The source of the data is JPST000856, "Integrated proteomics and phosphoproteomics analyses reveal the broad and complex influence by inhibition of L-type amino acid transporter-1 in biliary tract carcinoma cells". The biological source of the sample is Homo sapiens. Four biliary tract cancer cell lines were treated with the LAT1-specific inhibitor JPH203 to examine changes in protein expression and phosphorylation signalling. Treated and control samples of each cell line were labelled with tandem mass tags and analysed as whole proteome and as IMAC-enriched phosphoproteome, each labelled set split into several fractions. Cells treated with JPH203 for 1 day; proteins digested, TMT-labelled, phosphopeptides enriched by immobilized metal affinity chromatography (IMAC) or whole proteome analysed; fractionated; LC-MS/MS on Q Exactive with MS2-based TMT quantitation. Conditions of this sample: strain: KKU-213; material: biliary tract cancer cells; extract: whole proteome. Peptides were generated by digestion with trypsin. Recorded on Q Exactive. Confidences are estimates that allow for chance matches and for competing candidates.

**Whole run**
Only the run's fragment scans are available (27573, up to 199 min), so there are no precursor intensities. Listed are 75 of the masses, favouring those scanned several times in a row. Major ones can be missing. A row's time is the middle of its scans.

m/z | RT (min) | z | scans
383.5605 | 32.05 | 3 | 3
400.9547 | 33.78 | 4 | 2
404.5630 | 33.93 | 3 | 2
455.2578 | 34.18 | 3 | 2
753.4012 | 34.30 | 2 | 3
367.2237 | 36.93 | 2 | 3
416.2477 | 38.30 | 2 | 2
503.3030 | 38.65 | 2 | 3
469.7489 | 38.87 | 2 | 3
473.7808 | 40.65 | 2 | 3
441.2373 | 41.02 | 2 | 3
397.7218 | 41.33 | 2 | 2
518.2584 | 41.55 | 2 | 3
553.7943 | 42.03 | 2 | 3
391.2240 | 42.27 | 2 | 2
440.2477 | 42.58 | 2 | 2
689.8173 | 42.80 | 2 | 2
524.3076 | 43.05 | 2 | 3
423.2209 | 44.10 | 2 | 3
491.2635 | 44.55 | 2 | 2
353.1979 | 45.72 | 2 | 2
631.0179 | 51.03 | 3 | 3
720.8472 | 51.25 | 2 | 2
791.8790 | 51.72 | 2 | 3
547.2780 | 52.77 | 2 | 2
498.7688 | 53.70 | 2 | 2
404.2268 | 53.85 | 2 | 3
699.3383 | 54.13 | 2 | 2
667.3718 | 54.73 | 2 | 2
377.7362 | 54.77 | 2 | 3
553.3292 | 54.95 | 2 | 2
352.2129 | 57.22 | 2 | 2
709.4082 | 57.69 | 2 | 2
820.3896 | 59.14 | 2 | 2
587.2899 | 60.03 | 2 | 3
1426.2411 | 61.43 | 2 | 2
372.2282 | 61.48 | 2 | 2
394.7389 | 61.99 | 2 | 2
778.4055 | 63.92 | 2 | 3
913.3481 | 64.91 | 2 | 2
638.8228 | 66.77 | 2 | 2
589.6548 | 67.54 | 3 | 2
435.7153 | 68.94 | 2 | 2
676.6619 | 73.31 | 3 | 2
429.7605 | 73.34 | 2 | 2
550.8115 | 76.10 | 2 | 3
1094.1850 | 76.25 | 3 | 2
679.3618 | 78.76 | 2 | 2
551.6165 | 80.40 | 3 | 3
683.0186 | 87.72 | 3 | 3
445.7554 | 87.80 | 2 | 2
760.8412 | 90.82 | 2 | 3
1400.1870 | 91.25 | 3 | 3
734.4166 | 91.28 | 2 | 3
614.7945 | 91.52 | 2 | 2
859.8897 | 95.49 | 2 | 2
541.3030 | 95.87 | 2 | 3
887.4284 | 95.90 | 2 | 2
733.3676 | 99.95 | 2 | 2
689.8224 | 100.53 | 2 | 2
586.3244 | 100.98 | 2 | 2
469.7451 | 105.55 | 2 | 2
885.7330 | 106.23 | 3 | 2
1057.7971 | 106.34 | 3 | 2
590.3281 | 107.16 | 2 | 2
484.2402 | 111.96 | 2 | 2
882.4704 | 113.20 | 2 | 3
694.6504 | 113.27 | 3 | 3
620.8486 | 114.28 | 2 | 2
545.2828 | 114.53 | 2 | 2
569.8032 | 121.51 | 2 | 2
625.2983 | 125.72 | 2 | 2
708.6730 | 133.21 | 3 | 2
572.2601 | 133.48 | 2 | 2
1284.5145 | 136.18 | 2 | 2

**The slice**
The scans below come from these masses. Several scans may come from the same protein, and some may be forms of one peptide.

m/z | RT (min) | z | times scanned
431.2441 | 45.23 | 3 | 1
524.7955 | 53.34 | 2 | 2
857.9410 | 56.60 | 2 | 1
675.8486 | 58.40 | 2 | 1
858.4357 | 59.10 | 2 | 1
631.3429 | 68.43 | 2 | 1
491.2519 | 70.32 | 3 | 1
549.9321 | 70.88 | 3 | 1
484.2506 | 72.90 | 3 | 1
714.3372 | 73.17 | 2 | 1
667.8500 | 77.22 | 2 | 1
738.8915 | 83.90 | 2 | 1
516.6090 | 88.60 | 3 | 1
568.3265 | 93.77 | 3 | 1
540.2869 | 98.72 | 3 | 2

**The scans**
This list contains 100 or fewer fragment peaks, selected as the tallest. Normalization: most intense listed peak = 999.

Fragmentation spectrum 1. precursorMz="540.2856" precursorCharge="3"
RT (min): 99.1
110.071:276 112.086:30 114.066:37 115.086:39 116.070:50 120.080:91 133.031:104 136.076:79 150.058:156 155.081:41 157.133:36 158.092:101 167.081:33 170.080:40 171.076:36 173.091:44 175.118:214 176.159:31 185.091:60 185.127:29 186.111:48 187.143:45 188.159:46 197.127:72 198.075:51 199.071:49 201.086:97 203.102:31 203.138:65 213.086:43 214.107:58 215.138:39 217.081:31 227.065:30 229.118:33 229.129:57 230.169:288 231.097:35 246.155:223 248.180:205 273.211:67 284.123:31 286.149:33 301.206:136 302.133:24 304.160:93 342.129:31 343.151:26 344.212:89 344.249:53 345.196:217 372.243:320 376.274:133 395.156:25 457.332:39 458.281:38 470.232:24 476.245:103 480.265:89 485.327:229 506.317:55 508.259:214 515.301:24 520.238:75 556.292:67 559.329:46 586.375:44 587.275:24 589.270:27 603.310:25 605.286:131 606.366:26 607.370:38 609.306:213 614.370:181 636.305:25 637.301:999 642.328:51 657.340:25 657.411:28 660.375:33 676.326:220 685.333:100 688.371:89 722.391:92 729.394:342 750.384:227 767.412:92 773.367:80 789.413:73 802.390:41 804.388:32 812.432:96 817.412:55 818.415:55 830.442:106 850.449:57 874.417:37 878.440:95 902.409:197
What each peak is: 175.118 [y1+ +R], 246.155 [y2+ +A], 476.245 [y4+ +TE], 605.286 [y5+ +E], 676.326 [y6+ +A], 789.413 [y7+ +L], 301.206 [b1+ +(tmt)-A], 372.243 [b2+ +A], 485.327 [b3+ +L], 614.370 [b4+ +E], 729.394 [b5+ +D], 830.442 [b6+ +T], 158.092 [y1-NH3+], 229.129 [y2-NH3+], 587.275 [y5-H2O+], 812.432 [b6-H2O+], 273.211 [a1+], 344.249 [a2+], 457.332 [a3+], 586.375 [a4+], 284.123 [AET-H2O internal], 302.133 [AET internal], 112.086 [Imm-R-NH3], 230.169 [intact tag]
Ranked matches:
* (tmt)-AALEDTLAETEAR	secure

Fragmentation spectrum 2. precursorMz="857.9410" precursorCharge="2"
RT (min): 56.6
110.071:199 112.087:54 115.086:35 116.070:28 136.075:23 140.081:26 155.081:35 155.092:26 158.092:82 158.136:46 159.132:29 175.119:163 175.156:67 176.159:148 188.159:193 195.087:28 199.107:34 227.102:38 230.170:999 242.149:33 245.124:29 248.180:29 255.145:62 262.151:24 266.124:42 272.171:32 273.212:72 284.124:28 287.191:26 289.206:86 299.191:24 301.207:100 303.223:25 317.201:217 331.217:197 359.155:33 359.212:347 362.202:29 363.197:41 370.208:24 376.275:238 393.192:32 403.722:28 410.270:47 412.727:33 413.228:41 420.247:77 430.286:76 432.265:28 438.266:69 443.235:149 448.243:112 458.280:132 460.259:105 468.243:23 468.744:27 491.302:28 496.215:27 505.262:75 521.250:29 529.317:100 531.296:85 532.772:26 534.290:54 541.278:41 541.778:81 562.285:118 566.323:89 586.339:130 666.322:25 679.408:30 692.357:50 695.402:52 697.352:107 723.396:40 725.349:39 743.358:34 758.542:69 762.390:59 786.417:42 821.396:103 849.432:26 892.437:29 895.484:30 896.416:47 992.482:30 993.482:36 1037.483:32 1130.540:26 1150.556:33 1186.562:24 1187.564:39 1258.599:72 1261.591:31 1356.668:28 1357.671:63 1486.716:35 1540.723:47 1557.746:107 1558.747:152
What each peak is: 175.119 [y1+ +R], 262.151 [y2+ +S], 393.192 [y3+ +M], 521.250 [y4+ +Q], 762.390 [y6+ +QL], 992.482 [y8+ +TE], 1186.562 [y10+ +GH], 1356.668 [y12+ +VA], 359.212 [b1+ +(tmt)-E], 458.280 [b2+ +V], 529.317 [b3+ +A], 586.339 [b4+ +G], 723.396 [b5+ +H], 412.727 [b6++ +T], 541.278 [b8++ +EQ], 158.092 [y1-NH3+], 245.124 [y2-NH3+], 403.722 [b6-H2O++], 468.243 [b7-H2O++], 331.217 [a1+], 430.286 [a2+], 695.402 [a5+], 849.432 [precursor-NH3++], 266.124 [AGH internal], 359.155 [TEQ internal], 370.208 [QLQ internal], 496.215 [HTEQ internal], 110.071 [Imm-H], 112.087 [Imm-R-NH3], 230.170 [intact tag], 468.744 [b7-H2O++ isotope], 993.482 [y8+ isotope]
Ranked matches:
* (tmt)-EVAGHTEQLQMSR	secure

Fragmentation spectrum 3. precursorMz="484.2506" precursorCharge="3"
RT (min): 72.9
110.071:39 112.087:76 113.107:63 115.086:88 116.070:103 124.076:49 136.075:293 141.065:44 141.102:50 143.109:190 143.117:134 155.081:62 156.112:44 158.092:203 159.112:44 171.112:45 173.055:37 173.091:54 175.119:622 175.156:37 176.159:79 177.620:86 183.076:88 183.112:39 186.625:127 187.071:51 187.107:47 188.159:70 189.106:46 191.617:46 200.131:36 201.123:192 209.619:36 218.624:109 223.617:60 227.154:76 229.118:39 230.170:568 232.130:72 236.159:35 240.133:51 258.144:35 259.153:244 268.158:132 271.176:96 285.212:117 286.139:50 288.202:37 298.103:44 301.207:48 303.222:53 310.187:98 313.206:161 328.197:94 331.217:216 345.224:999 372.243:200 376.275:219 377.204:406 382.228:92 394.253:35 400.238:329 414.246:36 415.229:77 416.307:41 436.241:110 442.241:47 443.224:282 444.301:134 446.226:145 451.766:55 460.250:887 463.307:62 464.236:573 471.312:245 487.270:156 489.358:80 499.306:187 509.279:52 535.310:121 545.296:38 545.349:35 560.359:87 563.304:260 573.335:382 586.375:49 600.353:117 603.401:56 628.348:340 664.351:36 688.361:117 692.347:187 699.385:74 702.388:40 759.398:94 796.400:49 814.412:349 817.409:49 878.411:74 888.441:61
What each peak is: 175.119 [y1+ +R], 288.202 [y2+ +L], 345.224 [y3+ +G], 460.250 [y4+ +N(deam)], 573.335 [y5+ +I], 688.361 [y6+ +D], 759.398 [y7+ +A], 888.441 [y8+ +E], 377.204 [b1+ +(tmt)-M(ox)], 464.236 [b2+ +S], 563.304 [b3+ +V], 692.347 [b4+ +E], 878.411 [b6+ +AD], 158.092 [y1-NH3+], 271.176 [y2-NH3+], 328.197 [y3-NH3+], 442.241 [y4-H2O+], 443.224 [y4-NH3+], 400.238 [b2-CH4SO+], 446.226 [b2-H2O+], 499.306 [b3-CH4SO+], 545.296 [b3-H2O+], 628.348 [b4-CH4SO+], 699.385 [b5-CH4SO+], 814.412 [b6-CH4SO+], 436.241 [a2+], 535.310 [a3+], 664.351 [a4+], 143.117 [GL-CO internal], 159.112 [SV-CO internal], 171.112 [GL internal], 173.055 [N(deam)G internal], 187.071 [AD internal], 187.107 [SV internal], 201.123 [VE-CO internal], 229.118 [VE internal], 286.139 [IN(deam)G internal], 112.087 [Imm-R-NH3], 230.170 [intact tag]
Ranked matches:
* (tmt)-M(ox)SVEADIN(deam)GLR	secure

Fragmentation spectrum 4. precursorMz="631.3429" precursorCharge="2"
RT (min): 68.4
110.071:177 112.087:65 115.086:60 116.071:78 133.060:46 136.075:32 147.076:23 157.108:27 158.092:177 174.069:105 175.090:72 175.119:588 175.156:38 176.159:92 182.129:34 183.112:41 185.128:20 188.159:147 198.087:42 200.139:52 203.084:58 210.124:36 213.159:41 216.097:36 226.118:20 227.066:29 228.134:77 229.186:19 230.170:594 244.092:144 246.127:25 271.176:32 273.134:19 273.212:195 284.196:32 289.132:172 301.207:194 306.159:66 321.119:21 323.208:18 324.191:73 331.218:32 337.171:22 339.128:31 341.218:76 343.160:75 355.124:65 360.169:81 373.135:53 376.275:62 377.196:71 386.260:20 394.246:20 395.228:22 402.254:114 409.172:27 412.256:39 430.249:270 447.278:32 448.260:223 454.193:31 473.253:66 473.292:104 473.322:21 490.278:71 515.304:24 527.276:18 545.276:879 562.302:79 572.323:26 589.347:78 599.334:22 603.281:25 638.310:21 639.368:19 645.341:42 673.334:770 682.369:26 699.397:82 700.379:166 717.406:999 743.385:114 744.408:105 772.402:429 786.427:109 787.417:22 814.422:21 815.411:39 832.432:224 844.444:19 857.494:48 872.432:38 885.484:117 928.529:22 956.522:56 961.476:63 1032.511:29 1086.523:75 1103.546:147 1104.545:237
What each peak is: 175.119 [y1+ +R], 306.159 [y2+ +M], 377.196 [y3+ +A], 490.278 [y4+ +L], 589.347 [y5+ +V], 717.406 [y6+ +Q], 832.432 [y7+ +N(deam)], 961.476 [y8+ +E], 301.207 [b1+ +(tmt)-A], 430.249 [b2+ +E], 545.276 [b3+ +N(deam)], 673.334 [b4+ +Q], 772.402 [b5+ +V], 885.484 [b6+ +L], 956.522 [b7+ +A], 157.108 [y1-H2O+], 158.092 [y1-NH3+], 289.132 [y2-NH3+], 360.169 [y3-NH3+], 473.253 [y4-NH3+], 572.323 [y5-NH3+], 700.379 [y6-NH3+], 815.411 [y7-NH3+], 273.212 [a1+], 402.254 [a2+], 645.341 [a4+], 744.408 [a5+], 857.494 [a6+], 928.529 [a7+], 175.090 [AM-CO internal], 185.128 [LA internal], 200.139 [QV-CO internal], 203.084 [AM internal], 213.159 [VL internal], 216.097 [N(deam)Q-CO internal], 228.134 [QV internal], 244.092 [N(deam)Q internal], 284.196 [VLA internal], 341.218 [QVL internal], 343.160 [N(deam)QV internal], 355.124 [EN(deam)Q-H2O internal], 373.135 [EN(deam)Q internal], 412.256 [QVLA internal], 112.087 [Imm-R-NH3], 230.170 [intact tag]
Ranked matches:
* (tmt)-AEN(deam)QVLAMR	secure

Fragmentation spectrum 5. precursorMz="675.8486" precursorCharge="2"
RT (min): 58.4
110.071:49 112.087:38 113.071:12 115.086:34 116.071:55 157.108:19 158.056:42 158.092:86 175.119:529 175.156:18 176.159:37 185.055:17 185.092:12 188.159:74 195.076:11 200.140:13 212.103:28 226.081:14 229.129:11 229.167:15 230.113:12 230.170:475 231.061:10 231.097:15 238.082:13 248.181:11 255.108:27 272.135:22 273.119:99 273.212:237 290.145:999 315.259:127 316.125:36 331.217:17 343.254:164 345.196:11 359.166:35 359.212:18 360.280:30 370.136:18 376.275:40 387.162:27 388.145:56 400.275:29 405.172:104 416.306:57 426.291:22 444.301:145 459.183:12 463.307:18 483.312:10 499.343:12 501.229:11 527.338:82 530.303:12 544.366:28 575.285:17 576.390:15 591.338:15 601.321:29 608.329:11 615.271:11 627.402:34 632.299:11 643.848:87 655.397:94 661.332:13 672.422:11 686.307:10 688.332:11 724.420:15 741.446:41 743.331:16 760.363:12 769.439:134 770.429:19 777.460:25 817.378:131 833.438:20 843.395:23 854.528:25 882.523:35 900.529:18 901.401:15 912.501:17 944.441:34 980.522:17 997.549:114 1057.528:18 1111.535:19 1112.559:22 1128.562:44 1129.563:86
What each peak is: 175.119 [y1+ +R], 290.145 [y2+ +D], 405.172 [y3+ +N(deam)], 632.299 [y5+ +NL], 760.363 [y6+ +Q], 343.254 [b1+ +(tmt)-L], 444.301 [b2+ +T], 591.338 [b3+ +M(ox)], 833.438 [b5+ +QN], 157.108 [y1-H2O+], 158.092 [y1-NH3+], 272.135 [y2-H2O+], 273.119 [y2-NH3+], 387.162 [y3-H2O+], 388.145 [y3-NH3+], 501.229 [y4-NH3+], 615.271 [y5-NH3+], 743.331 [y6-NH3+], 843.395 [y7-CH4SO+], 944.441 [y8-CH4SO+], 426.291 [b2-H2O+], 527.338 [b3-CH4SO+], 655.397 [b4-CH4SO+], 769.439 [b5-CH4SO+], 882.523 [b6-CH4SO+], 997.549 [b7-CH4SO+], 315.259 [a1+], 416.306 [a2+], 643.848 [precursor-CH4SO++], 231.061 [N(deam)D internal], 112.087 [Imm-R-NH3], 230.170 [intact tag]
Ranked matches:
* (tmt)-LTM(ox)QNLN(deam)DR	favoured
* (tmt)-ITM(ox)QNLN(deam)DR	outside chance

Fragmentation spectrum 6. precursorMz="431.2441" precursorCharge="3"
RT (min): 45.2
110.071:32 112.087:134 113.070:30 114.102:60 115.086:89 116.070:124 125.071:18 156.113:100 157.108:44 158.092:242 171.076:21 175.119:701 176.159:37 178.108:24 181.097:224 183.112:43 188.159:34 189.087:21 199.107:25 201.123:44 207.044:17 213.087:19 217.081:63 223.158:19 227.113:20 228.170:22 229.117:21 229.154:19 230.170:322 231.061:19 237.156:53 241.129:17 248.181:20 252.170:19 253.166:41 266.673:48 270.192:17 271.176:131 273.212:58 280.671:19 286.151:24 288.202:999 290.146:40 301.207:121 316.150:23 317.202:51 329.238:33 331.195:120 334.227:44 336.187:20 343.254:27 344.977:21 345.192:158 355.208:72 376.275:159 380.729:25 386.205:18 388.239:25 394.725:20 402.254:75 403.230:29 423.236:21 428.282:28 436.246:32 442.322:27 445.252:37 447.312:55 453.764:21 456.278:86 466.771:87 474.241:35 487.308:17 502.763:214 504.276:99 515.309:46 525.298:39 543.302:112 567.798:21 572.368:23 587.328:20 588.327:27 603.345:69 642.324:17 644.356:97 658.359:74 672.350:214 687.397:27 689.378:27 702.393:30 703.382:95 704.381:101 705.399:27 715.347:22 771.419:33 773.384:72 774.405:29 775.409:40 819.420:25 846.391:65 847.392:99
What each peak is: 175.119 [y1+ +R], 288.202 [y2+ +L], 403.230 [y3+ +D], 504.276 [y4+ +T], 603.345 [y5+ +V], 819.420 [y7+ +SE], 317.202 [b1+ +(tmt)-S], 237.156 [b2++ +R], 280.671 [b3++ +S], 689.378 [b4+ +E], 345.192 [b4++], 394.725 [b5++ +V], 445.252 [b6++ +T], 502.763 [b7++ +D], 157.108 [y1-H2O+], 158.092 [y1-NH3+], 270.192 [y2-H2O+], 271.176 [y2-NH3+], 386.205 [y3-NH3+], 456.278 [b2-NH3+], 672.350 [b4-NH3+], 336.187 [b4-H2O++], 771.419 [b5-NH3+], 436.246 [b6-H2O++], 183.112 [VT-H2O internal], 189.087 [SE-CO internal], 201.123 [VT internal], 217.081 [SE internal], 229.117 [EV internal], 316.150 [SEV internal], 112.087 [Imm-R-NH3], 230.170 [intact tag]
Ranked matches:
* (tmt)-SRSEVTDLR	secure

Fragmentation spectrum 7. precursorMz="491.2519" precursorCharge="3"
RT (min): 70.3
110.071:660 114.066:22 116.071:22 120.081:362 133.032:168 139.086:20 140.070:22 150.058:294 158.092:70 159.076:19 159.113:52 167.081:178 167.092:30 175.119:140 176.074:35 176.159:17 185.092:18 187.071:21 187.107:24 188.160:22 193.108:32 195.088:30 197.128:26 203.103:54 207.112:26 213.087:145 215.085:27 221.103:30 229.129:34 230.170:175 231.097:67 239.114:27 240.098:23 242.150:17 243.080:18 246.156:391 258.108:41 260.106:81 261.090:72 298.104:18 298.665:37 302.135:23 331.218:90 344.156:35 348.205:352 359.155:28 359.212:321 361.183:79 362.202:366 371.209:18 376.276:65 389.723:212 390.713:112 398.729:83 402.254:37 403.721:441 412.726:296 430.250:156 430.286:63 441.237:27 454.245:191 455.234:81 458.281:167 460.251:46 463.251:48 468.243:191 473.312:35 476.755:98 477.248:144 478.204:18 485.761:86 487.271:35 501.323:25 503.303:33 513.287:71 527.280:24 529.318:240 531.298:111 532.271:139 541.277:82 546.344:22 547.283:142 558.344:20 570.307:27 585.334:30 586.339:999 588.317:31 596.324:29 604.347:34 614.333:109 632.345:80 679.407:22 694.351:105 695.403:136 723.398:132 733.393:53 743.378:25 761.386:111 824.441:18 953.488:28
Relative to scan 2, this peptide measures about 243.13 Da lighter. The peaks in common include scan 2's b1+, b2+, b3+, b4+, b5+, b6++ and b8++. Moved by the same mass: that scan's y3+ to 150.058 (y1+ here).
What each peak is: 150.058 [y1+ +M], 359.212 [b1+ +(tmt)-E], 458.281 [b2+ +V], 529.318 [b3+ +A], 586.339 [b4+ +G], 723.398 [b5+ +H], 362.202 [b5++], 824.441 [b6+ +T], 412.726 [b6++], 953.488 [b7+ +E], 477.248 [b7++], 541.277 [b8++ +Q], 260.106 [y2-H2O+], 261.090 [y2-NH3+], 403.721 [b6-H2O++], 468.243 [b7-H2O++], 532.271 [b8-H2O++], 331.218 [a1+], 430.286 [a2+], 501.323 [a3+], 558.344 [a4+], 695.403 [a5+], 167.092 [GH-CO internal], 195.088 [GH internal], 203.103 [TE-CO internal], 213.087 [TE-H2O internal], 221.103 [HT-H2O internal], 231.097 [TE internal], 239.114 [HT internal], 240.098 [EQ-H2O internal], 242.150 [QL internal], 258.108 [EQ internal], 359.155 [TEQ internal], 110.071 [Imm-H], 230.170 [intact tag]
Ranked matches:
* (tmt)-EVAGHTEQLQM	secure

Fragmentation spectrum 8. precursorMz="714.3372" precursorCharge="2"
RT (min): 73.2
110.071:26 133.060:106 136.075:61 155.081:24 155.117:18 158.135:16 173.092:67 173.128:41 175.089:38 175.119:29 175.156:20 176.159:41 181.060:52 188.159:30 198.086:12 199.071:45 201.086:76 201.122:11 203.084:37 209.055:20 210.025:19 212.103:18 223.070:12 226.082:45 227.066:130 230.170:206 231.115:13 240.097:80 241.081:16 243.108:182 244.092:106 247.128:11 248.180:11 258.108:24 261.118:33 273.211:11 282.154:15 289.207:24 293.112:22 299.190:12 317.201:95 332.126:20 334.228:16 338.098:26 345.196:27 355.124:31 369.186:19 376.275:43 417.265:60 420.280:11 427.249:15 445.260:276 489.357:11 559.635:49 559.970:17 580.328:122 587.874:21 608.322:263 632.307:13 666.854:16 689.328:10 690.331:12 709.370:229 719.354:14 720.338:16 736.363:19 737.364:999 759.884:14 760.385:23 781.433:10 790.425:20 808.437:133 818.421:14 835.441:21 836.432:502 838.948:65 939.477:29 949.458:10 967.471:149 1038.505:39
What each peak is: 133.060 [y1+ +N], 261.118 [y2+ +Q], 317.201 [b1+ +(tmt)-S], 445.260 [b2+ +Q], 608.322 [b3+ +Y], 737.364 [b4+ +E], 836.432 [b5+ +V], 967.471 [b6+ +M], 1038.505 [b7+ +A], 243.108 [y2-H2O+], 244.092 [y2-NH3+], 427.249 [b2-H2O+], 719.354 [b4-H2O+], 720.338 [b4-NH3+], 818.421 [b5-H2O+], 949.458 [b6-H2O+], 289.207 [a1+], 417.265 [a2+], 580.328 [a3+], 709.370 [a4+], 808.437 [a5+], 939.477 [a6+], 173.092 [AE-CO internal], 175.089 [MA-CO internal], 201.086 [AE internal], 203.084 [MA internal], 231.115 [VM internal], 240.097 [EQ-H2O internal], 258.108 [EQ internal], 293.112 [YE internal], 332.126 [MAE internal], 136.075 [Imm-Y], 230.170 [intact tag]
Ranked matches:
* (tmt)-SQYEVMAEQN	secure

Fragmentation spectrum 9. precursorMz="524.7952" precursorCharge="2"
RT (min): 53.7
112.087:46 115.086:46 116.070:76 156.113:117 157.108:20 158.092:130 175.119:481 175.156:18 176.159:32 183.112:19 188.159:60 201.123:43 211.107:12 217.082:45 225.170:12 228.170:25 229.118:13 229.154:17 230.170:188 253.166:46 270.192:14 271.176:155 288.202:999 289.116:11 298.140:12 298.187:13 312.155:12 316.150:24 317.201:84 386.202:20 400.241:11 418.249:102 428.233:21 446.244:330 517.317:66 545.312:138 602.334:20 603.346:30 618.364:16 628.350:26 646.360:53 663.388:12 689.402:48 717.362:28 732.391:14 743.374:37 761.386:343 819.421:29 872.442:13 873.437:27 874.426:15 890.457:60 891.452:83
Relative to scan 6, this peptide measures about 243.13 Da lighter. The peaks in common include that scan's b1+, y1+, y2+ and y5+. Moved by the same mass: scan 6's b4+ to 446.244 (b2+ here).
What each peak is: 175.119 [y1+ +R], 288.202 [y2+ +L], 603.346 [y5+ +VTD], 732.391 [y6+ +E], 317.201 [b1+ +(tmt)-S], 446.244 [b2+ +E], 545.312 [b3+ +V], 646.360 [b4+ +T], 761.386 [b5+ +D], 157.108 [y1-H2O+], 158.092 [y1-NH3+], 270.192 [y2-H2O+], 271.176 [y2-NH3+], 386.202 [y3-NH3+], 428.233 [b2-H2O+], 628.350 [b4-H2O+], 743.374 [b5-H2O+], 418.249 [a2+], 517.317 [a3+], 618.364 [a4+], 183.112 [VT-H2O internal], 201.123 [VT internal], 211.107 [EV-H2O internal], 217.082 [TD internal], 229.118 [EV internal], 298.140 [VTD-H2O internal], 316.150 [VTD internal], 112.087 [Imm-R-NH3], 230.170 [intact tag]
Ranked matches:
* (tmt)-SEVTDLR	secure

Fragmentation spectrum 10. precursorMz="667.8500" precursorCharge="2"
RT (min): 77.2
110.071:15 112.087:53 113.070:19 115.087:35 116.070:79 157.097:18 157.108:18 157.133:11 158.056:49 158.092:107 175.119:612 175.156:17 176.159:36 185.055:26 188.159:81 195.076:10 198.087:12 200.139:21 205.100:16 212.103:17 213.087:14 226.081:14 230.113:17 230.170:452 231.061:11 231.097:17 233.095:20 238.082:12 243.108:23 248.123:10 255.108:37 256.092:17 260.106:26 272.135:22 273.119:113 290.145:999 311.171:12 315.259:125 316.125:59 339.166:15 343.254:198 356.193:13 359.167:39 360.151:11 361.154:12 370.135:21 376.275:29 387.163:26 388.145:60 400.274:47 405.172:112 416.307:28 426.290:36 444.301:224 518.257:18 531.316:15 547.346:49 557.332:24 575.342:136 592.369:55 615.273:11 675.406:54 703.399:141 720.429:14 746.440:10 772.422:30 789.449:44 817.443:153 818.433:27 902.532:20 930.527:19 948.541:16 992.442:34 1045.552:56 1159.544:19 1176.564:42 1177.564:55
What each peak is: 175.119 [y1+ +R], 290.145 [y2+ +D], 405.172 [y3+ +N(deam)], 518.257 [y4+ +L], 992.442 [y8+], 343.254 [b1+ +(tmt)-L], 444.301 [b2+ +T], 575.342 [b3+ +M], 703.399 [b4+ +Q], 817.443 [b5+ +N], 930.527 [b6+ +L], 1045.552 [b7+ +N(deam)], 157.108 [y1-H2O+], 158.092 [y1-NH3+], 272.135 [y2-H2O+], 273.119 [y2-NH3+], 387.163 [y3-H2O+], 388.145 [y3-NH3+], 615.273 [y5-NH3+], 426.290 [b2-H2O+], 557.332 [b3-H2O+], 315.259 [a1+], 416.307 [a2+], 547.346 [a3+], 675.406 [a4+], 789.449 [a5+], 902.532 [a6+], 205.100 [TM-CO internal], 231.061 [N(deam)D internal], 233.095 [TM internal], 243.108 [QN internal], 260.106 [MQ internal], 356.193 [QNL internal], 361.154 [TMQ internal], 112.087 [Imm-R-NH3], 230.170 [intact tag]
Ranked matches:
* (tmt)-LTMQNLN(deam)DR	favoured
* (tmt)-ITMQNLN(deam)DR	outside chance

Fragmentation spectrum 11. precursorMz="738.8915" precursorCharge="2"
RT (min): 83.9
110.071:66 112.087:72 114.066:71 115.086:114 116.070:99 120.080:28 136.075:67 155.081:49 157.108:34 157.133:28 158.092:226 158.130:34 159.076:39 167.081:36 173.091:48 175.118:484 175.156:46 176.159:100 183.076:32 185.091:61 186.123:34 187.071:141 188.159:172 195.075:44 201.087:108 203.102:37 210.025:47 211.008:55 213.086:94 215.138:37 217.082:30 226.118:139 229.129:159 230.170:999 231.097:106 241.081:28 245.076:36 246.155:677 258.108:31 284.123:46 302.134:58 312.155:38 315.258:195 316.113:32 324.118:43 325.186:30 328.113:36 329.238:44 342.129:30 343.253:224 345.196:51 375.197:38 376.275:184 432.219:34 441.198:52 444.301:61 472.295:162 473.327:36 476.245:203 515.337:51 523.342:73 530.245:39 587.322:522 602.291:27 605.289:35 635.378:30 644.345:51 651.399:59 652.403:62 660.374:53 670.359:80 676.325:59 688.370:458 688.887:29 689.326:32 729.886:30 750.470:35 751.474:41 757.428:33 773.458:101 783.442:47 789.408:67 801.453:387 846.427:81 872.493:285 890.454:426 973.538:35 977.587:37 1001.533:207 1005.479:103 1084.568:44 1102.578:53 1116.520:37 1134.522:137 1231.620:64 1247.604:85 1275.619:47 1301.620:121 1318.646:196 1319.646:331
Relative to scan 1, this peptide measures about 142.07 Da lighter. Recurring here: that scan's y1+, y2+, y4+, y5+, y6+ and y7+. Moved by the same mass: that scan's b3+ to 343.253 (b1+ here), b4+ to 472.295 (b2+ here), b5+ to 587.322 (b3+ here), b6+ to 688.370 (b4+ here).
What each peak is: 175.118 [y1+ +R], 246.155 [y2+ +A], 375.197 [y3+ +E], 476.245 [y4+ +T], 605.289 [y5+ +E], 676.325 [y6+ +A], 789.408 [y7+ +L], 890.454 [y8+ +T], 1005.479 [y9+ +D], 1134.522 [y10+ +E], 343.253 [b1+ +(tmt)-L], 472.295 [b2+ +E], 587.322 [b3+ +D], 688.370 [b4+ +T], 801.453 [b5+ +L], 872.493 [b6+ +A], 1001.533 [b7+ +E], 1102.578 [b8+ +T], 1231.620 [b9+ +E], 157.108 [y1-H2O+], 158.092 [y1-NH3+], 229.129 [y2-NH3+], 1116.520 [y10-H2O+], 670.359 [b4-H2O+], 783.442 [b5-H2O+], 1084.568 [b8-H2O+], 315.258 [a1+], 444.301 [a2+], 660.374 [a4+], 773.458 [a5+], 973.538 [a7+], 729.886 [precursor-H2O++], 173.091 [AE-CO internal], 183.076 [AE-H2O internal], 201.087 [AE internal], 203.102 [ET-CO internal], 213.086 [ET-H2O internal], 215.138 [TL internal], 217.082 [DT internal], 231.097 [ET internal], 245.076 [ED internal], 284.123 [AET-H2O internal], 302.134 [AET internal], 112.087 [Imm-R-NH3], 230.170 [intact tag]
Ranked matches:
* (tmt)-LEDTLAETEAR	secure

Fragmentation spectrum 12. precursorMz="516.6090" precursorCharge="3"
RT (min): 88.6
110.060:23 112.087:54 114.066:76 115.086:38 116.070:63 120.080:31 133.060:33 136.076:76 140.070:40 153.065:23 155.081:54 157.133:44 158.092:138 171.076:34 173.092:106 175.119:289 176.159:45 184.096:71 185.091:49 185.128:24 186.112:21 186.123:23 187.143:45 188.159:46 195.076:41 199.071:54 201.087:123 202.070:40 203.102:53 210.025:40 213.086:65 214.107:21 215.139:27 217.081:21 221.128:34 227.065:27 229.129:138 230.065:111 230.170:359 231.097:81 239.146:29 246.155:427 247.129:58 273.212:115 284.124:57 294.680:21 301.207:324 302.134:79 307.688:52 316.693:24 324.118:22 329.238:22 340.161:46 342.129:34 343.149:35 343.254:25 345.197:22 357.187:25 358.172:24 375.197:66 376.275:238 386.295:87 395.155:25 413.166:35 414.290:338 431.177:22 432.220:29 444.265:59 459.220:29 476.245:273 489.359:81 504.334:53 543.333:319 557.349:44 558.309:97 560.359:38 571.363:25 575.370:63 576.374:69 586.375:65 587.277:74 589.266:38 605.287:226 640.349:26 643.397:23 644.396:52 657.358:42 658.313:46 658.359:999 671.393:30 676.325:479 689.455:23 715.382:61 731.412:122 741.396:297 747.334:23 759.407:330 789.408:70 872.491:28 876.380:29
Relative to scan 1, the neutral mass is about 71.03 Da lighter. Recurring here: that scan's b1+, y1+, y2+, y4+, y5+, y6+ and y7+. Moved by the same mass: scan 1's b3+ to 414.290 (b2+ here), b4+ to 543.333 (b3+ here), b5+ to 658.359 (b4+ here), b6+ to 759.407 (b5+ here).
What each peak is: 175.119 [y1+ +R], 246.155 [y2+ +A], 375.197 [y3+ +E], 476.245 [y4+ +T], 605.287 [y5+ +E], 676.325 [y6+ +A], 789.408 [y7+ +L], 301.207 [b1+ +(tmt)-A], 414.290 [b2+ +L], 543.333 [b3+ +E], 658.359 [b4+ +D], 759.407 [b5+ +T], 872.491 [b6+ +L], 158.092 [y1-NH3+], 229.129 [y2-NH3+], 357.187 [y3-H2O+], 358.172 [y3-NH3+], 459.220 [y4-NH3+], 587.277 [y5-H2O+], 658.313 [y6-H2O+], 640.349 [b4-H2O+], 741.396 [b5-H2O+], 273.212 [a1+], 386.295 [a2+], 731.412 [a5+], 157.133 [LA-CO internal], 173.092 [AE-CO internal], 185.128 [LA internal], 187.143 [TL-CO internal], 199.071 [DT-H2O internal], 201.087 [AE internal], 203.102 [ET-CO internal], 213.086 [ET-H2O internal], 215.139 [TL internal], 217.081 [DT internal], 231.097 [ET internal], 284.124 [AET-H2O internal], 302.134 [AET internal], 431.177 [AETE internal], 112.087 [Imm-R-NH3], 230.170 [intact tag]
Ranked matches:
* (tmt)-ALEDTLAETEAR	secure

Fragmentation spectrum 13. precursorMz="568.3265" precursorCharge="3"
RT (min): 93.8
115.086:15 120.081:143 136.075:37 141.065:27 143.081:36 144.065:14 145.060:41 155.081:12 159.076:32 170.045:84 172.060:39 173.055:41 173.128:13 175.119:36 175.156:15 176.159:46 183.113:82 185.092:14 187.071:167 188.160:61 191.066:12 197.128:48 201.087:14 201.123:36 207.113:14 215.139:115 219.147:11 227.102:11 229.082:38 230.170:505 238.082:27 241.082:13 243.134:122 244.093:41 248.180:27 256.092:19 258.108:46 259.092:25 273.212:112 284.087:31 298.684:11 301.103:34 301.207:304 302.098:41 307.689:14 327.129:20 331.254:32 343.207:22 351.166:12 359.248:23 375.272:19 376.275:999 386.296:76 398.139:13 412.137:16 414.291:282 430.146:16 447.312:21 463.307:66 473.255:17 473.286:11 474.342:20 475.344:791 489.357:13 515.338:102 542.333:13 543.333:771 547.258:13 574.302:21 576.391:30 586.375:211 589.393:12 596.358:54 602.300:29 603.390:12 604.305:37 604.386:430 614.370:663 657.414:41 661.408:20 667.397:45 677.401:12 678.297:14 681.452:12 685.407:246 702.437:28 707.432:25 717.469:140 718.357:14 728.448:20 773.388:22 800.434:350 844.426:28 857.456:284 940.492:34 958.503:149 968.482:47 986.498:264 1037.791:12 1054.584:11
What each peak is: 376.275 [y1+ +K(tmt)], 475.344 [y2+ +V], 604.386 [y3+ +E], 717.469 [y4+ +L], 301.207 [b1+ +(tmt)-A], 414.291 [b2+ +L], 543.333 [b3+ +E], 614.370 [b4+ +A], 685.407 [b5+ +A], 800.434 [b6+ +N(deam)], 857.456 [b7+ +G], 986.498 [b8+ +E], 359.248 [y1-NH3+], 586.375 [y3-H2O+], 596.358 [b4-H2O+], 667.397 [b5-H2O+], 968.482 [b8-H2O+], 273.212 [a1+], 386.296 [a2+], 515.338 [a3+], 657.414 [a5+], 958.503 [a8+], 115.086 [AA-CO internal], 143.081 [AA internal], 145.060 [N(deam)G-CO internal], 159.076 [AN(deam)-CO internal], 173.055 [N(deam)G internal], 187.071 [AN(deam) internal], 201.087 [EA internal], 215.139 [LE-CO internal], 243.134 [LE internal], 244.093 [AN(deam)G internal], 258.108 [AAN(deam) internal], 284.087 [N(deam)GE-H2O internal], 302.098 [N(deam)GE internal], 230.170 [intact tag]
Ranked matches:
* (tmt)-ALEAAN(deam)GELEVK(tmt)	secure

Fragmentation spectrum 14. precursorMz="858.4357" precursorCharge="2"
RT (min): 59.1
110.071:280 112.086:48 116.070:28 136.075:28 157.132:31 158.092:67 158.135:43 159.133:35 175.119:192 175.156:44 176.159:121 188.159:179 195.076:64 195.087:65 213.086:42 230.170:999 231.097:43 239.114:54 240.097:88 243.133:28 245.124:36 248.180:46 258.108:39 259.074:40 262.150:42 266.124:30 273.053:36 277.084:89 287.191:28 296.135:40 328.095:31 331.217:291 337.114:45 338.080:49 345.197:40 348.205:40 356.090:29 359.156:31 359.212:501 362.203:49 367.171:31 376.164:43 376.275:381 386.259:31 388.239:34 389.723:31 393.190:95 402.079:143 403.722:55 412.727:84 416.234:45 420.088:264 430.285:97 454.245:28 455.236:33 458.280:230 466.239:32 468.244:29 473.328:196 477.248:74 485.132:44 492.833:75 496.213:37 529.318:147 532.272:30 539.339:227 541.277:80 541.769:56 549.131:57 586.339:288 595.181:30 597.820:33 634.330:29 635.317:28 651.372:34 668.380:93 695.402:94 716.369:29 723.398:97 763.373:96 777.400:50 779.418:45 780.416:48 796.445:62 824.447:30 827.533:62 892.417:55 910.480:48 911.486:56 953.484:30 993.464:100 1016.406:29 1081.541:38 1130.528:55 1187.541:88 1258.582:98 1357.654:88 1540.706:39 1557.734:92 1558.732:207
Against scan 2, this peptide measures about 0.99 Da heavier. The peaks in common include scan 2's b3+, b4+, b5+, b6++, b8++, y1+, y2+ and y3+. Moved by the same mass: that scan's y6+ to 763.373, y8+ to 993.464, y10+ to 1187.541, y12+ to 1357.654.
What each peak is: 175.119 [y1+ +R], 262.150 [y2+ +S], 393.190 [y3+ +M], 635.317 [y5+ +LQ(deam)], 763.373 [y6+ +Q], 892.417 [y7+ +E], 993.464 [y8+ +T], 1130.528 [y9+ +H], 1187.541 [y10+ +G], 1258.582 [y11+ +A], 1357.654 [y12+ +V], 359.212 [b1+ +(tmt)-E], 458.280 [b2+ +V], 529.318 [b3+ +A], 586.339 [b4+ +G], 723.398 [b5+ +H], 824.447 [b6+ +T], 412.727 [b6++], 953.484 [b7+ +E], 477.248 [b7++], 1081.541 [b8+ +Q], 541.277 [b8++], 597.820 [b9++ +L], 158.092 [y1-NH3+], 245.124 [y2-NH3+], 376.164 [y3-NH3+], 403.722 [b6-H2O++], 468.244 [b7-H2O++], 532.272 [b8-H2O++], 331.217 [a1+], 430.285 [a2+], 695.402 [a5+], 796.445 [a6+], 266.124 [AGH internal], 296.135 [GHT internal], 359.156 [TEQ internal], 367.171 [AGHT internal], 496.213 [HTEQ internal], 110.071 [Imm-H], 112.086 [Imm-R-NH3], 230.170 [intact tag]
Ranked matches:
* (tmt)-EVAGHTEQLQ(deam)MSR	secure

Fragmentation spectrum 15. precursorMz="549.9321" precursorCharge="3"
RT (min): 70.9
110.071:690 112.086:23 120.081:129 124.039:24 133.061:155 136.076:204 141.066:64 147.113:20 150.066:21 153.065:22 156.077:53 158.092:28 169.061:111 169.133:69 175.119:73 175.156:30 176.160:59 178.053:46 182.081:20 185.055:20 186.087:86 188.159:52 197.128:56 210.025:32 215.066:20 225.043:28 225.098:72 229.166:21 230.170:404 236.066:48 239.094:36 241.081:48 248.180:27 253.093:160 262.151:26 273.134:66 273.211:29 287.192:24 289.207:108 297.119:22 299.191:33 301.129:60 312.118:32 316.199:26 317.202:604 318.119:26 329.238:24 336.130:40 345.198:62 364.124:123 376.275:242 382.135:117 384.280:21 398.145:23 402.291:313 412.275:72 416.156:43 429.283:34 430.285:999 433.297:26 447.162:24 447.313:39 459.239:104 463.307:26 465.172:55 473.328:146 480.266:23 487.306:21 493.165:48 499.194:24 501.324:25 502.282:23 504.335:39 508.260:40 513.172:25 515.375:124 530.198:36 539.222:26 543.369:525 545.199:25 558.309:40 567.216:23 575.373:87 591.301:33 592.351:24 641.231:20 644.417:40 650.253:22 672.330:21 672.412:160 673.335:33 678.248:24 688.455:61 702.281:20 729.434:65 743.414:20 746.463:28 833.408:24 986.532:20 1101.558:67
What each peak is: 133.061 [y1+ +N], 317.202 [b1+ +(tmt)-S], 430.285 [b2+ +L], 543.369 [b3+ +L], 672.412 [b4+ +E], 729.434 [b5+ +G], 986.532 [b7+ +QE], 1101.558 [b8+ +D], 530.198 [y4-NH3+], 412.275 [b2-H2O+], 289.207 [a1+], 402.291 [a2+], 515.375 [a3+], 644.417 [a4+], 158.092 [GQ-CO internal], 186.087 [GQ internal], 225.098 [DH-CO internal], 253.093 [DH internal], 273.134 [HY-CO internal], 301.129 [HY internal], 364.124 [EDH-H2O internal], 382.135 [EDH internal], 416.156 [DHY internal], 545.199 [EDHY internal], 110.071 [Imm-H], 136.076 [Imm-Y], 230.170 [intact tag]
Ranked matches:
* (tmt)-SLLEGQEDHYNN	secure

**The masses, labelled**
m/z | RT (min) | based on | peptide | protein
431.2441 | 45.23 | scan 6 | (tmt)-SRSEVTDLR | KRT19 (or a close relative)
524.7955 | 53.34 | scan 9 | (tmt)-SEVTDLR | KRT19 (or a close relative)
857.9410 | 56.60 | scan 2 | (tmt)-EVAGHTEQLQMSR | KRT19 (or a close relative)
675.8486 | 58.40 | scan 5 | (tmt)-LTM(ox)QNLN(deam)DR (I or L uncertain) | KRT19 (or a close relative)
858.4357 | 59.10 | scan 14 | (tmt)-EVAGHTEQLQ(deam)MSR | KRT19 (or a close relative)
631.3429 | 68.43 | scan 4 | (tmt)-AEN(deam)QVLAMR | BCAP31
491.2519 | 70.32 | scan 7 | (tmt)-EVAGHTEQLQM | KRT19 (or a close relative)
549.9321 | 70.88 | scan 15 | (tmt)-SLLEGQEDHYNN | KRT19 (or a close relative)
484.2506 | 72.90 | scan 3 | (tmt)-M(ox)SVEADIN(deam)GLR | KRT19 (or a close relative)
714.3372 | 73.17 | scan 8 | (tmt)-SQYEVMAEQN | KRT19 (or a close relative)
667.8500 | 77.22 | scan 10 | (tmt)-LTMQNLN(deam)DR (I or L uncertain) | KRT19 (or a close relative)
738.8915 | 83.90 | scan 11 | (tmt)-LEDTLAETEAR | KRT19 (or a close relative)
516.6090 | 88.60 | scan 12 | (tmt)-ALEDTLAETEAR | KRT19 (or a close relative)
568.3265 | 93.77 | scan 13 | (tmt)-ALEAAN(deam)GELEVK(tmt) | KRT19 (or a close relative)
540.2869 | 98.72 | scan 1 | (tmt)-AALEDTLAETEAR | KRT19 (or a close relative)

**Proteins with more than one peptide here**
- Scans 1, 2, 3, 5, 6, 7, 8, 9, 10, 11, 12, 13, 14 and 15: 12 peptides of Keratin, type I cytoskeletal 19 (KRT19, P08727). These scans cover residues 82-90, 100-111, 177-187, 254-263, 281-300, 318-330 and 382-393 of its 400 residues. 3 of the peptides could also come from a close relative.